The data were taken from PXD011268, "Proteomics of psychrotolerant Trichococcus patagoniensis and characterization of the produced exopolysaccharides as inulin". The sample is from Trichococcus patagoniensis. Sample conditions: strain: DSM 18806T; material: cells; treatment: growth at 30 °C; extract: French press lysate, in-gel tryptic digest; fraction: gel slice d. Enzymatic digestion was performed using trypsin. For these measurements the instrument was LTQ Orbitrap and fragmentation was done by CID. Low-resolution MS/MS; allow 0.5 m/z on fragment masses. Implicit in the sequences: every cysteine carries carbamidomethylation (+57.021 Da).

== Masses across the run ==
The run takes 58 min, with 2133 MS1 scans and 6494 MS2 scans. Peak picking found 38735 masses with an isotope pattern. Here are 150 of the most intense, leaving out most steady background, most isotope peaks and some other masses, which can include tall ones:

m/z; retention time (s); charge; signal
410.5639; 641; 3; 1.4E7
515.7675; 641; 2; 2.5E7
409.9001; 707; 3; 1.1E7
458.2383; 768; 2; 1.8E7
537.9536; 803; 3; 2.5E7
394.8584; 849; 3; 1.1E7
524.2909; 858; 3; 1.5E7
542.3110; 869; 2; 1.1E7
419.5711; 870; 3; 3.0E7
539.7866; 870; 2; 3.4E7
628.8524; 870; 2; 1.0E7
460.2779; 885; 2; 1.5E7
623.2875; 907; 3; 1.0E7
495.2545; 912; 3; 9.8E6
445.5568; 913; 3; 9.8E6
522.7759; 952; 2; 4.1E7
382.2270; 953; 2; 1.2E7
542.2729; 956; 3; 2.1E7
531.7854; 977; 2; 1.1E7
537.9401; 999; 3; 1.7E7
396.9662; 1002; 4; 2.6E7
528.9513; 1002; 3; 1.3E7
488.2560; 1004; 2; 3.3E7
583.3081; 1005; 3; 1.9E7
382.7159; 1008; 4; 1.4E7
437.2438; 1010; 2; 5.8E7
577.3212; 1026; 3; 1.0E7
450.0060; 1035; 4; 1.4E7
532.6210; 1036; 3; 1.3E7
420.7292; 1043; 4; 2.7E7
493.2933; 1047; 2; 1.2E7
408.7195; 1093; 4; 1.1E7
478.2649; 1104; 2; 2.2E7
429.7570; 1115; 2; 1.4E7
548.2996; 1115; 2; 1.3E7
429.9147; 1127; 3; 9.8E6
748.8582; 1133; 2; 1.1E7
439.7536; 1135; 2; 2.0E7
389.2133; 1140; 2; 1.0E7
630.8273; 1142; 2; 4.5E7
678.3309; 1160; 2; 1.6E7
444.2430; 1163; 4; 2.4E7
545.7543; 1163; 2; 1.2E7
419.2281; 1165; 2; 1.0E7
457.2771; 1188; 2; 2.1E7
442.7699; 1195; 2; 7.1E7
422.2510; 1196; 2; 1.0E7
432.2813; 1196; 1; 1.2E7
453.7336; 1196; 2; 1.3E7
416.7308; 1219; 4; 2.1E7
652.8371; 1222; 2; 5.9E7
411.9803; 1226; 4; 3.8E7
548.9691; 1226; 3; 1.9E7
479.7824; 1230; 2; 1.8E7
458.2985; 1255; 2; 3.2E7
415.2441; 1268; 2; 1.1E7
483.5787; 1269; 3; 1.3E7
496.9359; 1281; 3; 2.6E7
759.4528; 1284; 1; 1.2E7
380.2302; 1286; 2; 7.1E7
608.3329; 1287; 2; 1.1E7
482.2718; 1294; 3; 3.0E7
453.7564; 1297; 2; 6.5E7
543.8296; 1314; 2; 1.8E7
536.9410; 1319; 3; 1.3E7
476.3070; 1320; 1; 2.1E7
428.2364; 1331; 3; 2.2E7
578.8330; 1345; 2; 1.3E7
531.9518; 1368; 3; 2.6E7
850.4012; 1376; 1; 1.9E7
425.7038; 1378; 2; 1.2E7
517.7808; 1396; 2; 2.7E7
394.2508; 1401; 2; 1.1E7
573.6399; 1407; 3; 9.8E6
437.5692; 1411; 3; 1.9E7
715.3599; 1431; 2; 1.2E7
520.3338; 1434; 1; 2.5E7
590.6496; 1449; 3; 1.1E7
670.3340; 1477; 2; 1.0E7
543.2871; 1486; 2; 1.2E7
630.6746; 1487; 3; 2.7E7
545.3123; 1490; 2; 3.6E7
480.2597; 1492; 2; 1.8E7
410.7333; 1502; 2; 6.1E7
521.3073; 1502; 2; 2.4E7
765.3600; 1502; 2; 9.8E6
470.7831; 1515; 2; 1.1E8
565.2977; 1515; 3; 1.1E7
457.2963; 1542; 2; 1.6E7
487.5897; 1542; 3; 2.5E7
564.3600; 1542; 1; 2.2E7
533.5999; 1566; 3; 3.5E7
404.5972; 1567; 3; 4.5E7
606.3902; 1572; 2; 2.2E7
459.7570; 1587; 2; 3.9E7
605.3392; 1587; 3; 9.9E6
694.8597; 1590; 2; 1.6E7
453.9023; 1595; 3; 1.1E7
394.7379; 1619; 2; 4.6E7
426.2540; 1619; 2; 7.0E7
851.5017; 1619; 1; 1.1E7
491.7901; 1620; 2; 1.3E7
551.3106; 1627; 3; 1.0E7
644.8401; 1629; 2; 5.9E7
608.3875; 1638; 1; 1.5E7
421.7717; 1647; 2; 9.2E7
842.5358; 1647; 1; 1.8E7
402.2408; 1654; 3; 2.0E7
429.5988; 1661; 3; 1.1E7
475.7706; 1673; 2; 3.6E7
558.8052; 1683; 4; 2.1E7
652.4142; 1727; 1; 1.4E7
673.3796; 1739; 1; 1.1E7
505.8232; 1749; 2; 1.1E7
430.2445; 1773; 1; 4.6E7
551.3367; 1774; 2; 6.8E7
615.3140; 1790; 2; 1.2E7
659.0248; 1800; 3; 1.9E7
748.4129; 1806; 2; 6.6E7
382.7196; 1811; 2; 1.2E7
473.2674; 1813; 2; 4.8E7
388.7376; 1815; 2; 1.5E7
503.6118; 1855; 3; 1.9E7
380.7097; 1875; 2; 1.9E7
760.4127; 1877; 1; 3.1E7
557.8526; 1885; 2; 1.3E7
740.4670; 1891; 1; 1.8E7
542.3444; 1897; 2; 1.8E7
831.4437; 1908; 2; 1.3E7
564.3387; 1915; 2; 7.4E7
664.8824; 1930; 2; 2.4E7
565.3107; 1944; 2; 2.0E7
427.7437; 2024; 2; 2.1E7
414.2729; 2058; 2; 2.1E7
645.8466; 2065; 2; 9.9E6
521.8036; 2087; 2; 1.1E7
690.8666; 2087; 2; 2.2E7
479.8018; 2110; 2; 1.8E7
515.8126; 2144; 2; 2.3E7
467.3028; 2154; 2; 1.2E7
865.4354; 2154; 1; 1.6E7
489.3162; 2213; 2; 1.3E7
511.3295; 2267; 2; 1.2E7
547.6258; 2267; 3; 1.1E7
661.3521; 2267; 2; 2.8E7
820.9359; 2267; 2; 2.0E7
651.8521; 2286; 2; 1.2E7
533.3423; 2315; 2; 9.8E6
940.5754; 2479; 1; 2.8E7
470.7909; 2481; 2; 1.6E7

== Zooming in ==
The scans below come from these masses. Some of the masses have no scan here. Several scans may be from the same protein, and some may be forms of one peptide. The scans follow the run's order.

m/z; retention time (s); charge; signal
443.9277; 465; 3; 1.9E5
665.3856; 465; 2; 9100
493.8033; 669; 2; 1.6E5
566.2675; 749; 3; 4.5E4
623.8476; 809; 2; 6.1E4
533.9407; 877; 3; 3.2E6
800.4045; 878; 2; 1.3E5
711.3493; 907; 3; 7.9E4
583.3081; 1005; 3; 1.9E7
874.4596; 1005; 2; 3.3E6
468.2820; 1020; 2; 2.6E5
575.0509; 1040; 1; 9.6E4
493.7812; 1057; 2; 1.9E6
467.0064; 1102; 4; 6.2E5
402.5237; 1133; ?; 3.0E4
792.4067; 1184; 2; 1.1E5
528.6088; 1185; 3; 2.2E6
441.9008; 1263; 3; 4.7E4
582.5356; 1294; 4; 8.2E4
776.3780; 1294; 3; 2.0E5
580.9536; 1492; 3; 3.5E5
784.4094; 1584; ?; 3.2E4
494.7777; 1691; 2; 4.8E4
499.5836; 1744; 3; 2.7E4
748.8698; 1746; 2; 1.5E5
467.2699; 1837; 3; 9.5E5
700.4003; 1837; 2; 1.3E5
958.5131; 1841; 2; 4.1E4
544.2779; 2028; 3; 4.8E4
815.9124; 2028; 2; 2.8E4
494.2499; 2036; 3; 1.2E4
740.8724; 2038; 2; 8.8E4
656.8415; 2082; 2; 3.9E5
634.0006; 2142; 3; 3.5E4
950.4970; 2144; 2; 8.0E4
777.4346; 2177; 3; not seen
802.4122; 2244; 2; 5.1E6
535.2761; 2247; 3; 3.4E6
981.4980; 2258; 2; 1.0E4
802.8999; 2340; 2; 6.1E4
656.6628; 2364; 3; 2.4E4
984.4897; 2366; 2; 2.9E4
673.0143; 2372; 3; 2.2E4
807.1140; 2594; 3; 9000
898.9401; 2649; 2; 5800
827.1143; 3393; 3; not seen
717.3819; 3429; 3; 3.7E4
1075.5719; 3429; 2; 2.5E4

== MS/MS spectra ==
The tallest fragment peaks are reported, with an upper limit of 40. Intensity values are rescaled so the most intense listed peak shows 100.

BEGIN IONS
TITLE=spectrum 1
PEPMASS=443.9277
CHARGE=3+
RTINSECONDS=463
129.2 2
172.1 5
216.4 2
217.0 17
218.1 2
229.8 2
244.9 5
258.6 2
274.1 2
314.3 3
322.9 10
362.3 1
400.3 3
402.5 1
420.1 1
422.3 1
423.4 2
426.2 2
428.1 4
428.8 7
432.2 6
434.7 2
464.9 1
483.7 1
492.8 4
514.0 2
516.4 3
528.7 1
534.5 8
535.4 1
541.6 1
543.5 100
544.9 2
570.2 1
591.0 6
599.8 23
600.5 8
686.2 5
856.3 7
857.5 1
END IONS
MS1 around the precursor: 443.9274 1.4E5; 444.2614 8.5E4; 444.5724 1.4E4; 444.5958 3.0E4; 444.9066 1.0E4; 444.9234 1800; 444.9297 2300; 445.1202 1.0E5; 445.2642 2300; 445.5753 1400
Likeliest peptide: MITKPDKNKVR (high)
Source protein: Large ribosomal subunit protein uL18 (rplR, A0A2T5IP88)
Labelled peaks: 217.0: a(2)+ | 244.9: b(2)+ | 322.9: y(5)++ or y(8)-H2O+++ | 400.3: y(10)+++ | 428.8: y(7)++ | 492.8: y(8)++ | 516.4: y(4)+ | 534.5: y(9)-H2O++ or y(9)-NH3++ | 543.5: y(9)++ | 599.8: y(10)++ | 686.2: b(6)+ | 856.3: y(7)+ | 857.5: y(7)+ iso1

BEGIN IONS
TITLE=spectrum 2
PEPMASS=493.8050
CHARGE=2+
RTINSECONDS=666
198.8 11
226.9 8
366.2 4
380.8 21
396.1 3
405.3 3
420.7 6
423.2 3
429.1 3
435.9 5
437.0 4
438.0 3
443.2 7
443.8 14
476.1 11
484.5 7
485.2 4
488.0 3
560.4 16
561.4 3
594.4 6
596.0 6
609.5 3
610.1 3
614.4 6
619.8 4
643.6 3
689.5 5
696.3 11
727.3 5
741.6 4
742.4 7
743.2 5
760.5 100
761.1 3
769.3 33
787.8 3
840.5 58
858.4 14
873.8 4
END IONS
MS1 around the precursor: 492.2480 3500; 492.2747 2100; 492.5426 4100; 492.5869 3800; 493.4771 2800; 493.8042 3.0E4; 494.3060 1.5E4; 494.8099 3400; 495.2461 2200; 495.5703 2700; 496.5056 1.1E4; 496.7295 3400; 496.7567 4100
Likeliest peptide: LIAERSVAK (high)
Source protein: Large ribosomal subunit protein uL18 (rplR, A0A2T5IP88)
Labelled peaks: 380.8: y(7)++ | 560.4: y(5)+ | 561.4: y(5)+ iso1 | 689.5: y(6)+ | 742.4: y(7)-H2O+ | 760.5: y(7)+ | 769.3: b(7)+ | 840.5: b(8)+

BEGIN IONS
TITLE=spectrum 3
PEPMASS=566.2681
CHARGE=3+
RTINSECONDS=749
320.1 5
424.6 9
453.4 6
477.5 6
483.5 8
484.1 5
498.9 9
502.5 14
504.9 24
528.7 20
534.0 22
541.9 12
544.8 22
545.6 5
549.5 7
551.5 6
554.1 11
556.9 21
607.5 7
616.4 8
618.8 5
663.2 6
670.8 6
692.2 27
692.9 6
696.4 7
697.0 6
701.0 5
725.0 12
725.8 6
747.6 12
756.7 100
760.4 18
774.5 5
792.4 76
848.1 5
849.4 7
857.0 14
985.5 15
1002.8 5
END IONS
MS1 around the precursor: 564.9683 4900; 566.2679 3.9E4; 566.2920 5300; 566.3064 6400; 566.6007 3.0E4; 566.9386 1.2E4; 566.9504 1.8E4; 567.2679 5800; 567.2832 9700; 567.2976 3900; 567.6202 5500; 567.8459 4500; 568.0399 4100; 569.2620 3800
Likeliest peptide: IAEM[Oxidation]M[Oxidation]LQGKTEEER (high)
Source protein: Putative inner membrane protein DUF1819 (C8U37_11463, A0A2T5IHJ8)
Labelled peaks: 424.6: y(7)++ | 528.7: y(13)+++ | 618.8: y(10)++ | 663.2: y(5)+ | 692.2: y(11)++ | 756.7: y(12)++ | 792.4: y(13)++ | 849.4: b(7)+

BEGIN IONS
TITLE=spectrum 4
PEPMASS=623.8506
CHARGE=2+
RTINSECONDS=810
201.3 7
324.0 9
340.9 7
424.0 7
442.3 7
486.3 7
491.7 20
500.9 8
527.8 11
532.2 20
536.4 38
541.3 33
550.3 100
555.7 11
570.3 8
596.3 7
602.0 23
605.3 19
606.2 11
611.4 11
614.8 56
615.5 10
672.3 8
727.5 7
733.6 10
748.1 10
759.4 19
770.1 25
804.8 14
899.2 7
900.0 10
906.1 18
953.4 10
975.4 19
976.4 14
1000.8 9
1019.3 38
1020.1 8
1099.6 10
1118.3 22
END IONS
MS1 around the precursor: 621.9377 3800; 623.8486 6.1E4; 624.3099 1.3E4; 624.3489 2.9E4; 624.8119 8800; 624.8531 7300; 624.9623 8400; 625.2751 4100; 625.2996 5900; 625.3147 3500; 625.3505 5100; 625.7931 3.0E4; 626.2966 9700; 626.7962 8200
Likeliest peptide: KVLTKAEETVE (high)
Source protein: DUF951 family protein (C8U37_11310, A0A2T5IIH9)
Labelled peaks: 324.0: b(3)-NH3+ | 340.9: b(3)+ | 424.0: b(4)-H2O+ | 442.3: b(4)+ | 541.3: b(10)-H2O++ | 550.3: b(10)++ | 570.3: b(5)+ | 614.8: parent-H2O++ | 615.5: parent-NH3++ | 770.1: b(7)+ | 899.2: b(8)+ | 906.1: y(8)+ | 1019.3: y(9)+ | 1020.1: y(9)+ iso1 | 1099.6: b(10)+ | 1118.3: y(10)+

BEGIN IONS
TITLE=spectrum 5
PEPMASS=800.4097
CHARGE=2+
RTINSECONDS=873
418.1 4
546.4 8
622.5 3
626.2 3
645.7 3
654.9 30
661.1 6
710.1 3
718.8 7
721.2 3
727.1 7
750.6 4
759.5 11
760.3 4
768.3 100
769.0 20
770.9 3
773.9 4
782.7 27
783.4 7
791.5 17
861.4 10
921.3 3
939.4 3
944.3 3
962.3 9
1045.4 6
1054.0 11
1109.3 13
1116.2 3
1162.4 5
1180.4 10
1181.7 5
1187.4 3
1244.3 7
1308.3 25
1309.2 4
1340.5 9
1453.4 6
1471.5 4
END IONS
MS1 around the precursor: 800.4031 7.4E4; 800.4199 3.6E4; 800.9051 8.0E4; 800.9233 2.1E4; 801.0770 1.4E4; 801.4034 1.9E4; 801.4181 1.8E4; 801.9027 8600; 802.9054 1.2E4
Likeliest peptide: YQGAAM[Oxidation]TTVDKSALK (high)
Source protein: Formate/nitrite transporter FocA (FNT family) (C8U37_101174, A0A2T5IR80)
Labelled peaks: 418.1: y(4)+ | 546.4: y(5)+ or y(10)-H2O++ | 645.7: y(13)-H2O++ | 654.9: y(13)++ | 661.1: y(6)+ | 721.2: b(7)-H2O+ | 791.5: parent-H2O++ | 861.4: y(8)+ | 921.3: b(9)-H2O+ | 939.4: b(9)+ | 944.3: y(9)-H2O+ | 962.3: y(9)+ | 1054.0: b(10)+ | 1109.3: y(10)+ | 1162.4: y(11)-H2O+ | 1180.4: y(11)+ | 1308.3: y(13)+ | 1309.2: y(13)+ iso1 | 1340.5: b(13)+ | 1453.4: b(14)+

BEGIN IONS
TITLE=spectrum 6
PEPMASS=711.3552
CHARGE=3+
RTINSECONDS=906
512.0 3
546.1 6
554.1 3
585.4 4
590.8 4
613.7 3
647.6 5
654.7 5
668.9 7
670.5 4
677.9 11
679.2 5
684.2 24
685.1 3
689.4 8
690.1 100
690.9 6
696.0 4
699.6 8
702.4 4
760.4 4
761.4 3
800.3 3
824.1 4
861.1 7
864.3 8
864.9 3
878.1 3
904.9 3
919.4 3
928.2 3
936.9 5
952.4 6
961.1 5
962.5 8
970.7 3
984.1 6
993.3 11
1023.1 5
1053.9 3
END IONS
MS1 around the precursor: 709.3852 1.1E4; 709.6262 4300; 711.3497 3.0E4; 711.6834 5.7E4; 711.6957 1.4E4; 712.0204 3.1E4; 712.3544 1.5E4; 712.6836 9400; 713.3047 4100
Likeliest peptide: M[Oxidation]EQKYQGAAM[Oxidation]TTVDKSALK (high)
Source protein: Formate/nitrite transporter FocA (FNT family) (C8U37_101174, A0A2T5IR80)
Labelled peaks: 512.0: b(9)++ | 590.8: y(11)++ | 654.7: y(13)++ | 696.0: b(5)+ | 760.4: y(7)+ | 800.3: y(15)++ | 824.1: b(6)+ | 936.9: b(17)++ | 962.5: y(9)+ | 993.3: b(18)++ or y(18)++ | 1023.1: b(9)+

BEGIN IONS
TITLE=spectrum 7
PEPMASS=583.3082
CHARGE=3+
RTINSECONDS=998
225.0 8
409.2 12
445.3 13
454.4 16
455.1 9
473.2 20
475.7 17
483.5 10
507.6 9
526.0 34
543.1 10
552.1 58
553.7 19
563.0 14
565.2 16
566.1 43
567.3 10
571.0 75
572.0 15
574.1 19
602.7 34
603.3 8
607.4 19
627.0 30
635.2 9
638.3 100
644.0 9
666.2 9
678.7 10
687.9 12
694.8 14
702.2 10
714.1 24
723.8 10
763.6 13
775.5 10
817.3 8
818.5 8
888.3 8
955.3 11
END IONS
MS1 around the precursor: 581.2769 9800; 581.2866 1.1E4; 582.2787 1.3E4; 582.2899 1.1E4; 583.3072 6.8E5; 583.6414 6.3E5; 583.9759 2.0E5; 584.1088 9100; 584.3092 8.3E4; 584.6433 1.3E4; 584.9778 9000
Likeliest peptide: ETEIATGTKTEAAAAVGK (high)
Source protein: Large ribosomal subunit protein uL18 (rplR, A0A2T5IP88)
Labelled peaks: 409.2: y(9)++ | 445.3: y(5)+ | 473.2: b(4)+ or y(10)++ | 552.1: y(12)++ | 602.7: y(13)++ | 638.3: y(14)++ | 687.9: b(14)++ | 694.8: y(15)++ | 702.2: b(7)+ | 723.8: b(15)++ | 817.3: y(9)+

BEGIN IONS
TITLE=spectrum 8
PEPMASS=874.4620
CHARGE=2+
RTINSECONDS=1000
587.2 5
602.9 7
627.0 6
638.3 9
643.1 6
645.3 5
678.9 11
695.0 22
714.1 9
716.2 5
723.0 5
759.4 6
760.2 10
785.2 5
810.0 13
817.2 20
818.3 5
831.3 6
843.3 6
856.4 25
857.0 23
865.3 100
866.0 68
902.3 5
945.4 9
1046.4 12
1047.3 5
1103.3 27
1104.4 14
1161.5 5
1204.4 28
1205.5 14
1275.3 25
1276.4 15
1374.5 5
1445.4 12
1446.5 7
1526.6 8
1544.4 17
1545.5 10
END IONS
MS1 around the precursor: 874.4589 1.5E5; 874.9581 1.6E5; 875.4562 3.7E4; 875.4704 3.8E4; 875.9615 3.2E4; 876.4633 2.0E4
The same neutral mass as scan 7, at another charge and at about the same time. Recurring here: that scan's y(9)+, y(14)++ and y(15)++.
Likeliest peptide: ETEIATGTKTEAAAAVGK (high)
Source protein: Large ribosomal subunit protein uL18 (rplR, A0A2T5IP88)
Labelled peaks: 587.2: y(7)+ | 627.0: b(6)-H2O+ | 638.3: y(14)++ | 645.3: b(6)+ | 695.0: y(15)++ | 716.2: y(8)+ | 759.4: y(16)++ | 785.2: b(8)-H2O+ | 810.0: y(17)++ | 817.2: y(9)+ | 818.3: y(9)+ iso1 | 865.3: parent-H2O++ | 945.4: y(10)+ | 1046.4: y(11)+ | 1047.3: y(11)+ iso1 | 1103.3: y(12)+ | 1104.4: y(12)+ iso1 | 1161.5: b(11)+ | 1204.4: y(13)+ | 1205.5: y(13)+ iso1 | 1275.3: y(14)+ | 1276.4: y(14)+ iso1 | 1374.5: b(14)+ | 1445.4: b(15)+ | 1446.5: b(15)+ iso1 | 1526.6: b(16)-H2O+ | 1544.4: b(16)+ | 1545.5: b(16)+ iso1

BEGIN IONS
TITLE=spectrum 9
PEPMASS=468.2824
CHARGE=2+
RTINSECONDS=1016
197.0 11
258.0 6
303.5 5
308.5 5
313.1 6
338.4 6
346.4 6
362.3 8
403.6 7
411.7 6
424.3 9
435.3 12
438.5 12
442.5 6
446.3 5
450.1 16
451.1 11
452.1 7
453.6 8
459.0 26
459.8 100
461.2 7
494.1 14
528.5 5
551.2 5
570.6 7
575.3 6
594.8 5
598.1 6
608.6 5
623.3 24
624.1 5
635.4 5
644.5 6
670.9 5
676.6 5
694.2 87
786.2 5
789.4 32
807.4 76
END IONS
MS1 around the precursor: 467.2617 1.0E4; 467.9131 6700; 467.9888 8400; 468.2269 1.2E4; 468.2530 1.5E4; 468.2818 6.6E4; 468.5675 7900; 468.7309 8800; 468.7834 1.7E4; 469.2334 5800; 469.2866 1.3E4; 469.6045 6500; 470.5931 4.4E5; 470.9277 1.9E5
Likeliest peptide: KLAEAYIK (high)
Source protein: Pyruvate-ferredoxin/flavodoxin oxidoreductase (C8U37_108128, A0A2T5IL92)
Labelled peaks: 313.1: b(3)+ | 424.3: b(4)-H2O+ | 459.0: parent-H2O++ | 494.1: y(4)+ | 623.3: y(5)+ | 624.1: y(5)+ iso1 | 694.2: y(6)+ | 789.4: b(7)+ | 807.4: y(7)+

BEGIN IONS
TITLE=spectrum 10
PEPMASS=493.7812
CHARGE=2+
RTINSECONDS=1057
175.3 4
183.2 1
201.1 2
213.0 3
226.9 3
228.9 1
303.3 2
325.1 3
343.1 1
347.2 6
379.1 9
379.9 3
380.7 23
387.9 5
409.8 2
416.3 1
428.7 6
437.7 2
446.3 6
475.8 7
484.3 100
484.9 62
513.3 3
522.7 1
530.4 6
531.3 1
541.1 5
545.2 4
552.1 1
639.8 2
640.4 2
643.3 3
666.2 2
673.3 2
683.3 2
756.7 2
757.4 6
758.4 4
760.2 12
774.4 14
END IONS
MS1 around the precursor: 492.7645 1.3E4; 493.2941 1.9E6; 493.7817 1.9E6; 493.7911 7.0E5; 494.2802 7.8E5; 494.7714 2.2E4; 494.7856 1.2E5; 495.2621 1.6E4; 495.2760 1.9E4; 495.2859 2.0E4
Likeliest peptide: LVTQVVGDR (fairly high)
Source protein: Pyruvate-ferredoxin/flavodoxin oxidoreductase (C8U37_108128, A0A2T5IL92)
Labelled peaks: 175.3: y(1)+ | 213.0: b(2)+ | 347.2: y(3)+ | 379.1: y(7)-H2O++ or y(7)-NH3++ | 387.9: y(7)++ | 446.3: y(4)+ | 484.9: parent-H2O++ | 513.3: a(5)+ | 545.2: y(5)+ | 640.4: b(6)+ | 673.3: y(6)+ | 757.4: y(7)-NH3+ | 758.4: y(7)-NH3+ iso1 | 774.4: y(7)+

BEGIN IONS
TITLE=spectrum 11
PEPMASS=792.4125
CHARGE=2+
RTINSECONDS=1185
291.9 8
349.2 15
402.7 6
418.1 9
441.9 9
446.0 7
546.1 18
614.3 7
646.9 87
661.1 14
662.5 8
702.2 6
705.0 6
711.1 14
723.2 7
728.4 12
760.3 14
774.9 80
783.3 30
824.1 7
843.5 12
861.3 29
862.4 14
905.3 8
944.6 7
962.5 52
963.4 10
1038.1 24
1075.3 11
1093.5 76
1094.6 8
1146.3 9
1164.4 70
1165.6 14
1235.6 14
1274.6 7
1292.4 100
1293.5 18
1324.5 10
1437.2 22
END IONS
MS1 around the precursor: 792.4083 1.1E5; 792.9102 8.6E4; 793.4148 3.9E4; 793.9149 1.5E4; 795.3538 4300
Compared with scan 5, this peptide measures about 15.99 Da lighter. The peaks in common include that scan's y(4)+, y(6)+, y(8)+ and y(9)+. Shifted by that mass: scan 5's b(10)+ to 1038.1, b(13)+ to 1324.5, y(10)+ to 1093.5, y(11)+ to 1164.4, y(13)+ to 1292.4.
Likeliest peptide: YQGAAMTTVDKSALK (high)
Source protein: Formate/nitrite transporter FocA (FNT family) (C8U37_101174, A0A2T5IR80)
Labelled peaks: 291.9: b(2)+ | 349.2: b(3)+ | 418.1: y(4)+ | 546.1: y(5)+ | 646.9: y(13)++ | 661.1: y(6)+ | 705.0: b(7)-H2O+ | 711.1: y(14)++ | 723.2: b(7)+ | 760.3: y(7)+ | 783.3: parent-H2O++ | 824.1: b(8)+ | 843.5: y(8)-H2O+ | 861.3: y(8)+ | 862.4: y(8)+ iso1 | 905.3: b(9)-H2O+ | 944.6: y(9)-H2O+ | 962.5: y(9)+ | 963.4: y(9)+ iso1 | 1038.1: b(10)+ | 1075.3: y(10)-H2O+ | 1093.5: y(10)+ | 1094.6: y(10)+ iso1 | 1164.4: y(11)+ | 1235.6: y(12)+ | 1274.6: y(13)-H2O+ | 1292.4: y(13)+ | 1293.5: y(13)+ iso1 | 1324.5: b(13)+

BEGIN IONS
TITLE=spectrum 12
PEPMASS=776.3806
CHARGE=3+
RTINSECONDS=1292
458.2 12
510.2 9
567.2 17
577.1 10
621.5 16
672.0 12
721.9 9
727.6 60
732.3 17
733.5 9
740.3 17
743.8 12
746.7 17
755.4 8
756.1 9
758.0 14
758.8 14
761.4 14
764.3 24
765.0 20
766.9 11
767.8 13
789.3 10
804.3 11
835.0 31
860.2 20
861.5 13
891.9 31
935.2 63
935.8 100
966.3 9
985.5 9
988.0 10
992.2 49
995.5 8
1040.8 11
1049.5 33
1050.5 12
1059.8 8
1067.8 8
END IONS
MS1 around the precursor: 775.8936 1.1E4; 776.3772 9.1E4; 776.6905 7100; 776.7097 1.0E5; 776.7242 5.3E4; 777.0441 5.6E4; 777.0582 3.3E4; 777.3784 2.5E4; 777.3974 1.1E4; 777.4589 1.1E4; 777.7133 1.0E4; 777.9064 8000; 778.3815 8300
Likeliest peptide: AGTDLSNVQVTHDEASNQVSVR (fairly high)
Source protein: Uncharacterized protein DUF4230 (C8U37_11810, A0A2T5IEH3)
Labelled peaks: 458.2: b(5)+ | 621.5: y(11)++ | 672.0: y(12)++ | 740.3: b(8)-H2O+ | 789.3: y(7)+ | 804.3: b(16)-H2O++ | 835.0: y(15)++ | 860.2: y(8)+ | 891.9: y(16)++ | 935.8: y(17)++ | 985.5: b(10)+ | 992.2: y(18)++ | 1049.5: y(19)++

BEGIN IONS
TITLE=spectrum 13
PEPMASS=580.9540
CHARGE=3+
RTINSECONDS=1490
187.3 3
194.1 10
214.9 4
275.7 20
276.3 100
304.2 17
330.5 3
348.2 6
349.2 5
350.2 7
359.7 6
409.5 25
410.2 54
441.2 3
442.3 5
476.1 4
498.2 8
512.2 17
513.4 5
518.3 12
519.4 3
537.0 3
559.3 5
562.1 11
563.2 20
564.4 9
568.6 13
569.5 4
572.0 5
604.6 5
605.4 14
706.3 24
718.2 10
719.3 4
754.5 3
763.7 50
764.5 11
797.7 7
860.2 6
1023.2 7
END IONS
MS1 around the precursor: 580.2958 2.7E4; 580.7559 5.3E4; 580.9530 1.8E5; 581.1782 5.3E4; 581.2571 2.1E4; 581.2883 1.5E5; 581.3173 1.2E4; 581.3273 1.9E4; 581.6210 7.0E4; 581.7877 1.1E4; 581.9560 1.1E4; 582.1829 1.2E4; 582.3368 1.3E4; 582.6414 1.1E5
Likeliest peptide: DVDPHAAPGYIETVEK (high)
Source protein: 2,3-bisphosphoglycerate-independent phosphoglycerate mutase (gpmI, A0A2T5IN72)
Labelled peaks: 214.9: b(2)+ | 276.3: y(2)+ | 359.7: y(6)++ | 441.2: y(7)++ | 476.1: y(4)+ | 512.2: b(10)++ | 518.3: y(9)++ | 568.6: b(11)++ | 605.4: y(5)+ | 706.3: b(7)+ or y(13)++ | 718.2: y(6)+ | 719.3: y(6)+ iso1 | 763.7: y(14)++ | 797.7: b(15)++ | 860.2: b(9)+

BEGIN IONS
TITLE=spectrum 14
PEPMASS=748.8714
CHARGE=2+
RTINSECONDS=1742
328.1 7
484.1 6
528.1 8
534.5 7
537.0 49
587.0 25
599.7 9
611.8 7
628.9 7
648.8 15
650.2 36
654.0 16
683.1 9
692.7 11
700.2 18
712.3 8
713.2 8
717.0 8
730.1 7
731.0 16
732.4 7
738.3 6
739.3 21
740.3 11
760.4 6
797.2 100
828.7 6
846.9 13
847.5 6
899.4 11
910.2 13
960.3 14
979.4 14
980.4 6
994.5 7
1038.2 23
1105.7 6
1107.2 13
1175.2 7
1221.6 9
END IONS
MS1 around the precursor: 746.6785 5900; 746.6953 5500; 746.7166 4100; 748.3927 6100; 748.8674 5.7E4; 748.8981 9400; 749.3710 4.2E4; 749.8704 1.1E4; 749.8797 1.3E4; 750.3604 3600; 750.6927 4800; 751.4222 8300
Likeliest peptide: LSEEQIFIM[Oxidation]NEK (high)
Source protein: Oligopeptide transport system permease protein (C8U37_10835, A0A2T5IKW4)
Labelled peaks: 537.0: y(4)+ | 587.0: b(5)+ | 648.8: y(10)++ | 650.2: y(5)+ | 683.1: b(6)-NH3+ or y(11)-H2O++ | 700.2: b(6)+ | 797.2: y(6)+ | 910.2: y(7)+ | 960.3: b(8)+ | 1038.2: y(8)+ | 1107.2: b(9)+ | 1221.6: b(10)+

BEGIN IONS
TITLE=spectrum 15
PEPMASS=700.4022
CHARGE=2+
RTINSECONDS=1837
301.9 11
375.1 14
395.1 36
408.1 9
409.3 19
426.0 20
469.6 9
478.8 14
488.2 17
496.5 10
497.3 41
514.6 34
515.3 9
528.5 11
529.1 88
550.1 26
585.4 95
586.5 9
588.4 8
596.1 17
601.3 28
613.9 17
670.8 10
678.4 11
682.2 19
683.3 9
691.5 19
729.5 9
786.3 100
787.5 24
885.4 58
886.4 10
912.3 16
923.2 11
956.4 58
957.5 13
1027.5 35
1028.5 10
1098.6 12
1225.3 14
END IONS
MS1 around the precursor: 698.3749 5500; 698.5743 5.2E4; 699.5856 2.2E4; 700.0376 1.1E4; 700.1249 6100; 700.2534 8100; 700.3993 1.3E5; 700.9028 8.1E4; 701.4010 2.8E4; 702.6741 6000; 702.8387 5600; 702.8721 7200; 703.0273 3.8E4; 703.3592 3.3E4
Likeliest peptide: TEAAAAVGKLIAER (high)
Source protein: Large ribosomal subunit protein uL18 (rplR, A0A2T5IP88)
Labelled peaks: 301.9: b(3)+ | 375.1: y(3)+ | 426.0: b(5)-H2O+ | 478.8: y(9)++ | 488.2: y(4)+ | 497.3: b(6)-H2O+ | 514.6: y(10)++ | 585.4: y(12)++ | 596.1: b(7)-H2O+ | 601.3: y(5)+ | 691.5: parent-H2O++ | 729.5: y(6)+ | 786.3: y(7)+ | 787.5: y(7)+ iso1 | 885.4: y(8)+ | 886.4: y(8)+ iso1 | 912.3: b(10)+ | 956.4: y(9)+ | 957.5: y(9)+ iso1 | 1027.5: y(10)+ | 1028.5: y(10)+ iso1 | 1098.6: y(11)+

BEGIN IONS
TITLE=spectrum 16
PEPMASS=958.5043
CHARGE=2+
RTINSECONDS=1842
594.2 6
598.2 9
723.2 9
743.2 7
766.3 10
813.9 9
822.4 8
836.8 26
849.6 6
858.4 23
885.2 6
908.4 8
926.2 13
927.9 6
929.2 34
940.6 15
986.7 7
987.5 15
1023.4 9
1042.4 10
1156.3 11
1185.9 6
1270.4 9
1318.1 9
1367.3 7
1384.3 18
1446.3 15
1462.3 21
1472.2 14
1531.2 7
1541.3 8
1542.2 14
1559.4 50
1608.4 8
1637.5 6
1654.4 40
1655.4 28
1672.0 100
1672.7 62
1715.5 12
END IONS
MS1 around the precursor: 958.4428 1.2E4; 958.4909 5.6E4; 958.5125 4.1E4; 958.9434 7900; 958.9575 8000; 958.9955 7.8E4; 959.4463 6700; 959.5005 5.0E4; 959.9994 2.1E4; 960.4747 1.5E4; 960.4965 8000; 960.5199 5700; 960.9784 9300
Likeliest peptide: TVALM[Oxidation]NNNIDTDQIIPK (high)
Source protein: 3-isopropylmalate dehydratase small subunit (leuD, A0A2T5IAV1)
Labelled peaks: 598.2: y(5)+ | 743.2: b(7)-NH3+ | 766.3: y(13)++ | 858.4: y(15)++ | 929.2: y(8)+ | 1042.4: y(9)+ | 1156.3: y(10)+ | 1270.4: y(11)+ | 1318.1: b(12)+ | 1367.3: y(12)-NH3+ | 1384.3: y(12)+ | 1446.3: b(13)+ | 1541.3: b(14)-H2O+ | 1559.4: b(14)+ | 1654.4: b(15)-H2O+ | 1655.4: b(15)-H2O+ iso1 | 1672.7: b(15)+ | 1715.5: y(15)+

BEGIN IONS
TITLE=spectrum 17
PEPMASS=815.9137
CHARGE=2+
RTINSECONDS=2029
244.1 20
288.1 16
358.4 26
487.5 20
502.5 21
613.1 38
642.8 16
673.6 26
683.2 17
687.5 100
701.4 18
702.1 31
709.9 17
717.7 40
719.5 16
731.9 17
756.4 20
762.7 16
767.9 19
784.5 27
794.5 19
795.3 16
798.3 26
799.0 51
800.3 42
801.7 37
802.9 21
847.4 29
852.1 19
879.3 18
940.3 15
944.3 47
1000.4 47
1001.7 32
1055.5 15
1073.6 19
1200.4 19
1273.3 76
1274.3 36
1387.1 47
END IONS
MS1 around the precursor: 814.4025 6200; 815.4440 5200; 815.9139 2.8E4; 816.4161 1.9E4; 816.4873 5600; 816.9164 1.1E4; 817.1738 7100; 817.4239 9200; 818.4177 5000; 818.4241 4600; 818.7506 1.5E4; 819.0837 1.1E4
Likeliest peptide: SAEETLSLIEAENPK (high)
Source protein: Prepilin-type N-terminal cleavage/methylation domain-containing protein (C8U37_102101, A0A2T5IQ99)
Labelled peaks: 244.1: y(2)+ | 288.1: b(3)+ | 358.4: y(3)+ | 613.1: b(6)-H2O+ | 687.5: y(6)+ | 800.3: y(7)+ | 944.3: b(9)+ | 1000.4: y(9)+ | 1055.5: b(10)-H2O+ | 1073.6: b(10)+

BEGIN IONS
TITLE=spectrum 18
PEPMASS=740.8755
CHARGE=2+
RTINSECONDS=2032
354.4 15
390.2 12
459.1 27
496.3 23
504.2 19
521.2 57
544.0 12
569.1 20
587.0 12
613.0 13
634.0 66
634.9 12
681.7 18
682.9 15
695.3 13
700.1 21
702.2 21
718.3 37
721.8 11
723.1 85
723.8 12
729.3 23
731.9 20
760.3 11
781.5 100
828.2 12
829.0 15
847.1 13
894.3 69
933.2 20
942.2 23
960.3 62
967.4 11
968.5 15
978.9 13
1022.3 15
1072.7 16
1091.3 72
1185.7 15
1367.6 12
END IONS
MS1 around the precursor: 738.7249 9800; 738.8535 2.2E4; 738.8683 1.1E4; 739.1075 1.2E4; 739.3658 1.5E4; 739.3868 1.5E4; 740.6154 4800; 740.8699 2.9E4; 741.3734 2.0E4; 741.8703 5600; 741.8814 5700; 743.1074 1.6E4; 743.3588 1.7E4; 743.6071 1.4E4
Against scan 14, the neutral mass is about 15.99 Da lighter. Recurring here: scan 14's b(5)+, b(6)+ and b(8)+. Shifted by that mass: scan 14's b(9)+ to 1091.3, y(4)+ to 521.2, y(5)+ to 634.0, y(6)+ to 781.5, y(7)+ to 894.3.
Likeliest peptide: LSEEQIFIMNEK (high)
Source protein: Oligopeptide transport system permease protein (C8U37_10835, A0A2T5IKW4)
Labelled peaks: 390.2: y(3)+ | 459.1: b(4)+ | 504.2: y(4)-NH3+ | 521.2: y(4)+ | 569.1: b(5)-H2O+ | 587.0: b(5)+ | 634.0: y(5)+ | 634.9: y(5)+ iso1 | 700.1: b(6)+ | 731.9: parent-H2O++ | 781.5: y(6)+ | 847.1: b(7)+ | 894.3: y(7)+ | 942.2: b(8)-H2O+ | 960.3: b(8)+ | 1022.3: y(8)+ | 1091.3: b(9)+ | 1367.6: y(11)+

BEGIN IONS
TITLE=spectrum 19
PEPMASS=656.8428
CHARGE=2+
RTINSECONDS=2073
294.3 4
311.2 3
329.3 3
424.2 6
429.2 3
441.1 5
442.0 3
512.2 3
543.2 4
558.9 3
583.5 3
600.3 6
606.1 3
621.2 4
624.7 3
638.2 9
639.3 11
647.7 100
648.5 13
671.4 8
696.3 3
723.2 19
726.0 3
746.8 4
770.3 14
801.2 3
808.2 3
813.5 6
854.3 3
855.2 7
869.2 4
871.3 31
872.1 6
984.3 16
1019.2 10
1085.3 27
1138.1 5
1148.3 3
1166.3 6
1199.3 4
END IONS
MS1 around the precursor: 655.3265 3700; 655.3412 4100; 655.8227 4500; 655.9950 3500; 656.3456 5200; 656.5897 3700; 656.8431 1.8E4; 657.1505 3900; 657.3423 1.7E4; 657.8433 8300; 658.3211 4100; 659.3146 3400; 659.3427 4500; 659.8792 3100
Likeliest peptide: INTICQAAFFK (high)
Source protein: Pyruvate-ferredoxin/flavodoxin oxidoreductase (C8U37_108128, A0A2T5IL92)
Labelled peaks: 441.1: y(3)+ | 512.2: y(4)+ | 543.2: y(9)++ | 600.3: y(10)++ | 647.7: parent-H2O++ | 801.2: b(7)+ | 855.2: b(8)-NH3+ | 871.3: y(7)+ | 984.3: y(8)+ | 1019.2: b(9)+ | 1085.3: y(9)+ | 1148.3: b(10)-H2O+ | 1166.3: b(10)+ | 1199.3: y(10)+

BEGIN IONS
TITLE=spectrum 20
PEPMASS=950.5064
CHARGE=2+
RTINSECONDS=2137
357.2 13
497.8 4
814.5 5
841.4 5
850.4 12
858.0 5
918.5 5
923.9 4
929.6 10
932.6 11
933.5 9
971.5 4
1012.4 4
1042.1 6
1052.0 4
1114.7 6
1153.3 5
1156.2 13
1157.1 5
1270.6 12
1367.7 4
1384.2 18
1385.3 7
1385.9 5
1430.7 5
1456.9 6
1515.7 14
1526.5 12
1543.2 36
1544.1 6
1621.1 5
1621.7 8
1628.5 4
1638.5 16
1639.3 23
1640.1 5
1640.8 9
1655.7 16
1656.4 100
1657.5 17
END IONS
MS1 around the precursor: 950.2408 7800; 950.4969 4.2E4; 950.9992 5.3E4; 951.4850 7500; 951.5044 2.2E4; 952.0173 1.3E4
Compared with scan 16, the neutral mass is about 16.00 Da lighter. The peaks in common include that scan's y(8)+ and y(11)+. Shifted by that mass, divided by the ion's charge: that scan's b(13)+ to 1430.7, b(15)+ to 1656.4, y(15)++ to 850.4.
Likeliest peptide: TVALMNNNIDTDQIIPK (high)
Source protein: 3-isopropylmalate dehydratase small subunit (leuD, A0A2T5IAV1)
Labelled peaks: 357.2: y(3)+ | 814.5: y(7)+ | 841.4: b(8)-NH3+ | 850.4: y(15)++ | 929.6: y(8)+ | 971.5: b(9)+ | 1270.6: y(11)+ | 1367.7: y(12)-NH3+ | 1430.7: b(13)+ | 1515.7: y(13)+ | 1526.5: b(14)-NH3+ | 1656.4: b(15)+ | 1657.5: b(15)+ iso1

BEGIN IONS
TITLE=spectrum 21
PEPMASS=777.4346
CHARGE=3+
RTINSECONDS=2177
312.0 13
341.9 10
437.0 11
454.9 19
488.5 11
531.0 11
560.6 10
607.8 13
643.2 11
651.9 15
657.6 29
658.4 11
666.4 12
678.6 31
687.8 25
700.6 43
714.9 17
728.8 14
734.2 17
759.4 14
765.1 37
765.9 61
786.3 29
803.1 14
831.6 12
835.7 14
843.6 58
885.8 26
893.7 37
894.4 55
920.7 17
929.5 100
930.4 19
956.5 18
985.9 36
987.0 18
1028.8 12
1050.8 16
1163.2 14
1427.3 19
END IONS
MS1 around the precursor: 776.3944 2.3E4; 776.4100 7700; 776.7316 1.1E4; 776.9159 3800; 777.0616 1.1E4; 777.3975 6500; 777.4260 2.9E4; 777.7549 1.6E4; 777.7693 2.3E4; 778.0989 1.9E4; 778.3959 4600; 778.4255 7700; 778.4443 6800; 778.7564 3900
Against scan 8, this peptide measures about 582.37 Da heavier. Moved by the same mass, divided by the ion's charge: that scan's y(14)++ to 929.5 (y(19)++ here), y(15)++ to 985.9 (y(20)++ here), y(16)++ to 1050.8 (y(21)++ here).
Likeliest peptide: ETEIATGTKTEAAAAVGKLIAER (fairly high)
Source protein: Large ribosomal subunit protein uL18 (rplR, A0A2T5IP88)
Labelled peaks: 341.9: b(3)-H2O+ | 607.8: b(12)-H2O++ | 643.2: b(13)-H2O++ | 678.6: b(14)-H2O++ | 687.8: b(14)++ | 700.6: y(14)++ or y(21)+++ | 786.3: y(7)+ | 803.1: b(8)+ | 843.6: y(17)++ | 894.4: y(18)++ | 929.5: y(19)++ | 956.5: y(9)+ | 985.9: y(20)++ | 1050.8: y(21)++

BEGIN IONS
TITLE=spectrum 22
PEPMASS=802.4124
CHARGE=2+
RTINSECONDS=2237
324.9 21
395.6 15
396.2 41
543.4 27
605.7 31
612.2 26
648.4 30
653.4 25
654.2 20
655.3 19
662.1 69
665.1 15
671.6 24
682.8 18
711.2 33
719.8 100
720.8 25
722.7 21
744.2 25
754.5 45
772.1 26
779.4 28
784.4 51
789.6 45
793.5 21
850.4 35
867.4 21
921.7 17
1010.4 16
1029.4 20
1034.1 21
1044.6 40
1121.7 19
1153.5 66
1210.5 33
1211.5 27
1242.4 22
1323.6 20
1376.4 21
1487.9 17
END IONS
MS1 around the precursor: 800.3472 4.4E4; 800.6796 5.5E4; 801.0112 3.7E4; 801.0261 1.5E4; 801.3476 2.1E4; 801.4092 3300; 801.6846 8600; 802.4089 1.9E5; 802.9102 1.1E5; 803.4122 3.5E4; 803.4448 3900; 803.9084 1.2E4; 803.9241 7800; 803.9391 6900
Likeliest peptide: VQALAEAARENGLDF (high)
Source protein: Large ribosomal subunit protein uL18 (rplR, A0A2T5IP88)
Labelled peaks: 605.7: b(12)++ | 612.2: b(6)+ | 719.8: b(14)++ | 754.5: b(8)+ | 793.5: parent-H2O++ | 850.4: y(7)+ | 1121.7: y(10)+ | 1153.5: b(11)+ | 1210.5: b(12)+ | 1211.5: b(12)+ iso1 | 1323.6: b(13)+

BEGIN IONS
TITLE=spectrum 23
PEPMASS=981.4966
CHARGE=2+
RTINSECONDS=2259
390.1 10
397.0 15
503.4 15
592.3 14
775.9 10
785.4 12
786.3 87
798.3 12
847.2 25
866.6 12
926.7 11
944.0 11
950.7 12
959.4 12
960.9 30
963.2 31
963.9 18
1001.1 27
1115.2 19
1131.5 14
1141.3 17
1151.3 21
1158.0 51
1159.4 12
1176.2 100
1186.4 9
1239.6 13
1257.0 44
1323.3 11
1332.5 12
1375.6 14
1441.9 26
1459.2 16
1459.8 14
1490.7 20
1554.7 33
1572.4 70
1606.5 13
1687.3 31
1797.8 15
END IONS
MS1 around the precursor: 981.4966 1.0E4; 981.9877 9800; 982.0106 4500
Likeliest peptide: EIIDAYAANGGTPWLDQK (fairly high)
Source protein: Peptidyl-prolyl cis-trans isomerase (C8U37_112116, A0A2T5IJ42)
Labelled peaks: 390.1: y(3)+ | 775.9: b(7)+ | 786.3: y(6)+ | 847.2: b(8)+ | 1001.1: y(9)+ or b(10)-NH3+ | 1115.2: y(10)+ | 1176.2: b(12)+ | 1186.4: y(11)+ | 1572.4: b(15)+ | 1606.5: y(15)+ | 1687.3: b(16)+

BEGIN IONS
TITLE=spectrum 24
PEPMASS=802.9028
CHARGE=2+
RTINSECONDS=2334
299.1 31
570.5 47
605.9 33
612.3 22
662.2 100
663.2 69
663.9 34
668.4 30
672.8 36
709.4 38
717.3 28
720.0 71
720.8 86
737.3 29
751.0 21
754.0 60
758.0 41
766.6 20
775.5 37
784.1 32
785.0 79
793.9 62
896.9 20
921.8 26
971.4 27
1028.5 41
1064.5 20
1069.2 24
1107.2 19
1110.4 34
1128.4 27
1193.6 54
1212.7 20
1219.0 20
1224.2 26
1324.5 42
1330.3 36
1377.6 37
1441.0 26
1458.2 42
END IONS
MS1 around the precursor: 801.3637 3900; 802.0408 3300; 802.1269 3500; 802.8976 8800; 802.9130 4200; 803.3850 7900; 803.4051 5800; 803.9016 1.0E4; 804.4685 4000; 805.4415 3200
Likeliest peptide: VQALAEAAREN[Deamidated]GLDF (medium)
Source protein: Large ribosomal subunit protein uL18 (rplR, A0A2T5IP88), if the peptide is right
Labelled peaks: 299.1: b(3)+ | 612.3: b(6)+ | 737.3: b(8)-NH3+ | 793.9: parent-H2O++ | 1193.6: y(11)+ | 1324.5: b(13)+ | 1377.6: y(13)+

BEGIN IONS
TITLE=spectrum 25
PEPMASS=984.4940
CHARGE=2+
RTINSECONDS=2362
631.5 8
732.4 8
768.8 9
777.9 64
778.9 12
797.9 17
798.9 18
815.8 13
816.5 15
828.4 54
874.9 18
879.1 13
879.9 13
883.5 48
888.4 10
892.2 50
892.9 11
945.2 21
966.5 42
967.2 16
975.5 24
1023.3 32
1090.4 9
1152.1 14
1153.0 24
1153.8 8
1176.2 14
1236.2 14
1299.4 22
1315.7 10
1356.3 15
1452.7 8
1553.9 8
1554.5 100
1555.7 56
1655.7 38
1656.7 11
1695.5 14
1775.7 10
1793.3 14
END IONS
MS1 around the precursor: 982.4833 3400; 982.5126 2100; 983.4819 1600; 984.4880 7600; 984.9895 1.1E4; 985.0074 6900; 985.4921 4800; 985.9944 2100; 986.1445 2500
Likeliest peptide: AIQTPTGFEGSFTDEIVR (high)
Source protein: Nucleotide-binding universal stress UspA family protein (C8U37_101166, A0A2T5IR85)
Labelled peaks: 732.4: y(6)+ | 768.8: y(14)-H2O++ | 777.9: y(14)++ | 828.4: y(15)++ | 879.1: y(7)+ | 883.5: y(16)-H2O++ | 892.2: y(16)++ | 945.2: b(9)+ | 966.5: y(8)+ | 975.5: parent-H2O++ | 1023.3: y(9)+ | 1152.1: y(10)+ | 1236.2: b(12)+ | 1299.4: y(11)+ | 1356.3: y(12)+ | 1452.7: b(14)+ | 1554.5: y(14)+ | 1555.7: y(14)+ iso1 | 1655.7: y(15)+ | 1656.7: y(15)+ iso1 | 1775.7: b(17)-H2O+

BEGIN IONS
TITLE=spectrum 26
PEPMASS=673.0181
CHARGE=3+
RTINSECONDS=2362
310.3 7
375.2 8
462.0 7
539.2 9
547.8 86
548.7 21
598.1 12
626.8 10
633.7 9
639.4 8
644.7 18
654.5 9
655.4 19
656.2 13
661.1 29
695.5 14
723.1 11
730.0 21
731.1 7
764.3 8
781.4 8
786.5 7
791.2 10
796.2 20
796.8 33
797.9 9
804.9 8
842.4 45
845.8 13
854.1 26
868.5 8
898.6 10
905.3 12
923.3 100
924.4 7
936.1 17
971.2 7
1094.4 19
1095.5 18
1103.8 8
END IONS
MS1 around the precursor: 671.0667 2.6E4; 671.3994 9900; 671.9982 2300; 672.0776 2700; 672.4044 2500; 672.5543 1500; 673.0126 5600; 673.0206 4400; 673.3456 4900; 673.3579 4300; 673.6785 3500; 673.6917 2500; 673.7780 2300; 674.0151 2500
Likeliest peptide: YGLGSKDTTPEQLFAVYK (high)
Source protein: Pyruvate-ferredoxin/flavodoxin oxidoreductase (C8U37_108128, A0A2T5IL92)
Labelled peaks: 310.3: y(2)+ | 547.8: y(9)++ | 639.4: b(12)++ | 804.9: b(15)++ or y(14)-H2O++ | 842.4: y(15)++ | 868.5: y(7)+ | 923.3: b(9)+ | 924.4: b(9)+ iso1 | 936.1: b(17)++

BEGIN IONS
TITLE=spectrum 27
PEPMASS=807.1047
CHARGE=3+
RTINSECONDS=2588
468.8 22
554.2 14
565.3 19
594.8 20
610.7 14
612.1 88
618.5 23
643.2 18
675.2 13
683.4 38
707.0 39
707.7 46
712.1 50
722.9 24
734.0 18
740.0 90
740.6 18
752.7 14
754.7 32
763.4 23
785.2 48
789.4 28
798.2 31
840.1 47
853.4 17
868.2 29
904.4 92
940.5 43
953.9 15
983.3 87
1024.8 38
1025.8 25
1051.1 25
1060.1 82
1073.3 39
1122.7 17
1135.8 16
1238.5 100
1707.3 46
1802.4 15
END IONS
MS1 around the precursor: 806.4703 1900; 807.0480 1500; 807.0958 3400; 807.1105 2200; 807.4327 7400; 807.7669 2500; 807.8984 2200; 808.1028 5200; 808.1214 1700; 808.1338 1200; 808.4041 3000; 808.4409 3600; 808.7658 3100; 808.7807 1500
Likeliest peptide: DALAQLPADETIQIDLPNQVVR (fairly high)
Source protein: 3-isopropylmalate dehydratase small subunit (leuD, A0A2T5IAV1)
Labelled peaks: 554.2: b(11)-H2O++ | 610.7: b(12)-H2O++ | 612.1: b(6)+ | 675.2: b(13)-H2O++ or b(13)-NH3++ | 712.1: y(6)+ | 740.0: b(14)++ | 763.4: b(8)-NH3+ or y(13)++ | 789.4: b(15)-H2O++ or b(15)-NH3++ | 798.2: b(15)++ | 904.4: y(16)++ | 940.5: y(8)+ | 1024.8: y(18)++ | 1073.3: b(20)++ | 1238.5: b(12)+

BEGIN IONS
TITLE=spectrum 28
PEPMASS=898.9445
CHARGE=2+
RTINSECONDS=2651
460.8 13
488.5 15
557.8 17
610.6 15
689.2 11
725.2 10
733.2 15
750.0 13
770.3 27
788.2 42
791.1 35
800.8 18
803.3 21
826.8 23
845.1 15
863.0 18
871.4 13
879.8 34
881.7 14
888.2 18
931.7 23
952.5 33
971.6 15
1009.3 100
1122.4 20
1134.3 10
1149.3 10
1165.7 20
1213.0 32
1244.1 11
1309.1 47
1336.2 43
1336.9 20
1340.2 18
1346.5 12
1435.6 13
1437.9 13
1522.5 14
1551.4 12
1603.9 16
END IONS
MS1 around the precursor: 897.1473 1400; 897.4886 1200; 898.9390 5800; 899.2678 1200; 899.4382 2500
Likeliest peptide: TEMVDVLGSDYVELAR (high)
Source protein: Oligopeptide transport system permease protein (C8U37_10835, A0A2T5IKW4)
Labelled peaks: 460.8: b(4)+ | 733.2: y(6)-NH3+ | 770.3: b(7)-H2O+ | 788.2: b(7)+ | 845.1: b(8)+ | 952.5: y(8)+ | 1009.3: y(9)+ | 1122.4: y(10)+ | 1435.6: y(13)+ | 1551.4: b(14)+

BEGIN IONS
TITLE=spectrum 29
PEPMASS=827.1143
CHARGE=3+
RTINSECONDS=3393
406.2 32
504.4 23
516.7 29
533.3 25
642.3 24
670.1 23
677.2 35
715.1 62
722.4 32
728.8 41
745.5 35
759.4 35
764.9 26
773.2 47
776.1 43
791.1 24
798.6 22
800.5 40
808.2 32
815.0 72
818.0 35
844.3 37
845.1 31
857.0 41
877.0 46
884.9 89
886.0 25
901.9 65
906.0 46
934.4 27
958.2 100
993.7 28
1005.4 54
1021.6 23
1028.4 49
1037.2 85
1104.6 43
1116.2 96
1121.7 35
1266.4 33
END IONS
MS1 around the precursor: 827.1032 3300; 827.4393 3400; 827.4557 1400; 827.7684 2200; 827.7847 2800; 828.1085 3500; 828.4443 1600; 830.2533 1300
Likeliest peptide: SNKNIYAQLIDDVAGVTLASASTK (fairly high)
Source protein: Large ribosomal subunit protein uL18 (rplR, A0A2T5IP88)
Labelled peaks: 406.2: y(4)+ | 516.7: b(9)++ | 677.2: y(7)+ | 773.2: b(14)++ or b(7)-H2O+ | 791.1: b(7)+ | 845.1: y(17)++ | 901.9: b(17)++ | 934.4: y(10)+ | 993.7: b(19)++ | 1005.4: y(11)+ | 1104.6: y(12)+

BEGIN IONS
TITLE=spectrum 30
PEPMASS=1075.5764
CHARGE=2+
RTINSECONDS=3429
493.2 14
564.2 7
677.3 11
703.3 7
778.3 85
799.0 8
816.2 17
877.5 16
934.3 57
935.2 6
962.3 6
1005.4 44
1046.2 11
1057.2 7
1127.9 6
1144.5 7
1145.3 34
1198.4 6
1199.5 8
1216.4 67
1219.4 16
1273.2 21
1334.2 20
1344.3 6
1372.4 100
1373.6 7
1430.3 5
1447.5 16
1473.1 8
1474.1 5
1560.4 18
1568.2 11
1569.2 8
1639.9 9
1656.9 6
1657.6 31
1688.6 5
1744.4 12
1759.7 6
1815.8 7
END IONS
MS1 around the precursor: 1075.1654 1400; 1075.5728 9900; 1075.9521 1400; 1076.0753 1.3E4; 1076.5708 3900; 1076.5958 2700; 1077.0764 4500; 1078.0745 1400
Relative to scan 29, this peptide measures about 329.18 Da lighter. Shared peaks include that scan's y(7)+, y(10)+ and y(11)+.
Likeliest peptide: NIYAQLIDDVAGVTLASASTK (high)
Source protein: Large ribosomal subunit protein uL18 (rplR, A0A2T5IP88)
Labelled peaks: 493.2: y(5)+ | 564.2: y(6)+ | 677.3: y(7)+ | 703.3: b(6)+ | 778.3: y(8)+ | 799.0: b(7)-NH3+ | 816.2: b(7)+ | 877.5: y(9)+ | 934.3: y(10)+ | 935.2: y(10)+ iso1 | 962.3: y(19)++ | 1005.4: y(11)+ | 1046.2: b(9)+ | 1145.3: b(10)+ | 1198.4: b(11)-H2O+ | 1199.5: b(11)-NH3+ | 1216.4: b(11)+ | 1219.4: y(13)+ | 1273.2: b(12)+ | 1334.2: y(14)+ | 1372.4: b(13)+ | 1447.5: y(15)+ | 1560.4: y(16)+ | 1657.6: b(16)+ | 1688.6: y(17)+ | 1759.7: y(18)+ | 1815.8: b(18)+

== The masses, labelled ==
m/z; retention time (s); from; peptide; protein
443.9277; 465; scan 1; MITKPDKNKVR; rplR
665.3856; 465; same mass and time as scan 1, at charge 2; MITKPDKNKVR; rplR
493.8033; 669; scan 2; LIAERSVAK; rplR
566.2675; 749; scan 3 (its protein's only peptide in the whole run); IAEM[Oxidation]M[Oxidation]LQGKTEEER; Putative inner membrane protein DUF1819 (A0A2T5IHJ8) (rests on one peptide)
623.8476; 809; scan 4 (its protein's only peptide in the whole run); KVLTKAEETVE; DUF951 family protein (A0A2T5IIH9) (rests on one peptide)
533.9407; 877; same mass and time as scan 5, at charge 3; YQGAAM[Oxidation]TTVDKSALK; Formate/nitrite transporter FocA (FNT family) (A0A2T5IR80)
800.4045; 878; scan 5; YQGAAM[Oxidation]TTVDKSALK; Formate/nitrite transporter FocA (FNT family) (A0A2T5IR80)
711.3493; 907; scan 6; M[Oxidation]EQKYQGAAM[Oxidation]TTVDKSALK; Formate/nitrite transporter FocA (FNT family) (A0A2T5IR80)
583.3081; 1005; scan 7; ETEIATGTKTEAAAAVGK; rplR
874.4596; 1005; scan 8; ETEIATGTKTEAAAAVGK; rplR
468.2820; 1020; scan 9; KLAEAYIK; Pyruvate-ferredoxin/flavodoxin oxidoreductase (A0A2T5IL92)
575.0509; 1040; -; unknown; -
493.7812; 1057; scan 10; LVTQVVGDR; Pyruvate-ferredoxin/flavodoxin oxidoreductase (A0A2T5IL92)
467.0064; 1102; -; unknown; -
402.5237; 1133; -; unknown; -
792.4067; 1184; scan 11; YQGAAMTTVDKSALK; Formate/nitrite transporter FocA (FNT family) (A0A2T5IR80)
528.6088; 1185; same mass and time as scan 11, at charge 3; YQGAAMTTVDKSALK; Formate/nitrite transporter FocA (FNT family) (A0A2T5IR80)
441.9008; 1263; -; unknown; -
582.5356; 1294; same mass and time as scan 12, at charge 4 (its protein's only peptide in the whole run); AGTDLSNVQVTHDEASNQVSVR; Uncharacterized protein DUF4230 (A0A2T5IEH3) (rests on one peptide)
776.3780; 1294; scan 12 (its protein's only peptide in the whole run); AGTDLSNVQVTHDEASNQVSVR; Uncharacterized protein DUF4230 (A0A2T5IEH3) (rests on one peptide)
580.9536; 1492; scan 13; DVDPHAAPGYIETVEK; gpmI
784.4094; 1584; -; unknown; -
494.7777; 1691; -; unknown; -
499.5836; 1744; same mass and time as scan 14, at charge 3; LSEEQIFIM[Oxidation]NEK; Oligopeptide transport system permease protein (A0A2T5IKW4)
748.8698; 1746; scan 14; LSEEQIFIM[Oxidation]NEK; Oligopeptide transport system permease protein (A0A2T5IKW4)
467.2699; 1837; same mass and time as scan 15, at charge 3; TEAAAAVGKLIAER; rplR
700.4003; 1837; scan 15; TEAAAAVGKLIAER; rplR
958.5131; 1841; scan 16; TVALM[Oxidation]NNNIDTDQIIPK; leuD
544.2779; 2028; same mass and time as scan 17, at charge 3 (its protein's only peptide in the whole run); SAEETLSLIEAENPK; Prepilin-type N-terminal cleavage/methylation domain-containing protein (A0A2T5IQ99) (rests on one peptide)
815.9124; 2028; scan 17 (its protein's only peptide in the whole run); SAEETLSLIEAENPK; Prepilin-type N-terminal cleavage/methylation domain-containing protein (A0A2T5IQ99) (rests on one peptide)
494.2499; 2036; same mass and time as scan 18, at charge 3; LSEEQIFIMNEK; Oligopeptide transport system permease protein (A0A2T5IKW4)
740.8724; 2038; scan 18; LSEEQIFIMNEK; Oligopeptide transport system permease protein (A0A2T5IKW4)
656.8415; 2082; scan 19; INTICQAAFFK; Pyruvate-ferredoxin/flavodoxin oxidoreductase (A0A2T5IL92)
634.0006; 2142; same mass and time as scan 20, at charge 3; TVALMNNNIDTDQIIPK; leuD
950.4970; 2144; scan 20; TVALMNNNIDTDQIIPK; leuD
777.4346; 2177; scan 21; ETEIATGTKTEAAAAVGKLIAER; rplR
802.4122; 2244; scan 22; VQALAEAARENGLDF; rplR
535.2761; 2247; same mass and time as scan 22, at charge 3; VQALAEAARENGLDF; rplR
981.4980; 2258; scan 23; EIIDAYAANGGTPWLDQK; Peptidyl-prolyl cis-trans isomerase (A0A2T5IJ42)
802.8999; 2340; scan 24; VQALAEAAREN[Deamidated]GLDF (uncertain); rplR, if the peptide is right
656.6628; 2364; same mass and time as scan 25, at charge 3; AIQTPTGFEGSFTDEIVR; Nucleotide-binding universal stress UspA family protein (A0A2T5IR85)
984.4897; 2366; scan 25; AIQTPTGFEGSFTDEIVR; Nucleotide-binding universal stress UspA family protein (A0A2T5IR85)
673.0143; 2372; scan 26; YGLGSKDTTPEQLFAVYK; Pyruvate-ferredoxin/flavodoxin oxidoreductase (A0A2T5IL92)
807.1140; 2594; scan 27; DALAQLPADETIQIDLPNQVVR; leuD
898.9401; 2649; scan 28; TEMVDVLGSDYVELAR; Oligopeptide transport system permease protein (A0A2T5IKW4)
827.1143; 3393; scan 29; SNKNIYAQLIDDVAGVTLASASTK; rplR
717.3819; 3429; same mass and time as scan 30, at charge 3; NIYAQLIDDVAGVTLASASTK; rplR
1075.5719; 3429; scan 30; NIYAQLIDDVAGVTLASASTK; rplR

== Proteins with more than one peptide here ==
- Scans 1, 2, 7, 8, 15, 21, 22, 29 and 30: 8 peptides of Large ribosomal subunit protein uL18 (rplR, A0A2T5IP88). These scans cover residues 1-11, 36-86 and 104-118 of its 118 residues. Scan 24 may belong here too.
- Scans 5, 6 and 11: 2 peptides of Formate/nitrite transporter FocA (FNT family) (C8U37_101174, A0A2T5IR80). These scans cover residues 1-19 of its 267 residues.
- Scans 9, 10, 19 and 26: 4 peptides of Pyruvate-ferredoxin/flavodoxin oxidoreductase (C8U37_108128, A0A2T5IL92). These scans cover residues 364-381, 559-569, 823-831 and 925-932 of its 1179 residues.
- Scans 14, 18 and 28: 2 peptides of Oligopeptide transport system permease protein (C8U37_10835, A0A2T5IKW4). These scans cover residues 44-55 and 197-212 of its 314 residues.
- Scans 16, 20 and 27: 2 peptides of 3-isopropylmalate dehydratase small subunit (leuD, A0A2T5IAV1). These scans cover residues 11-27 and 127-148 of its 195 residues.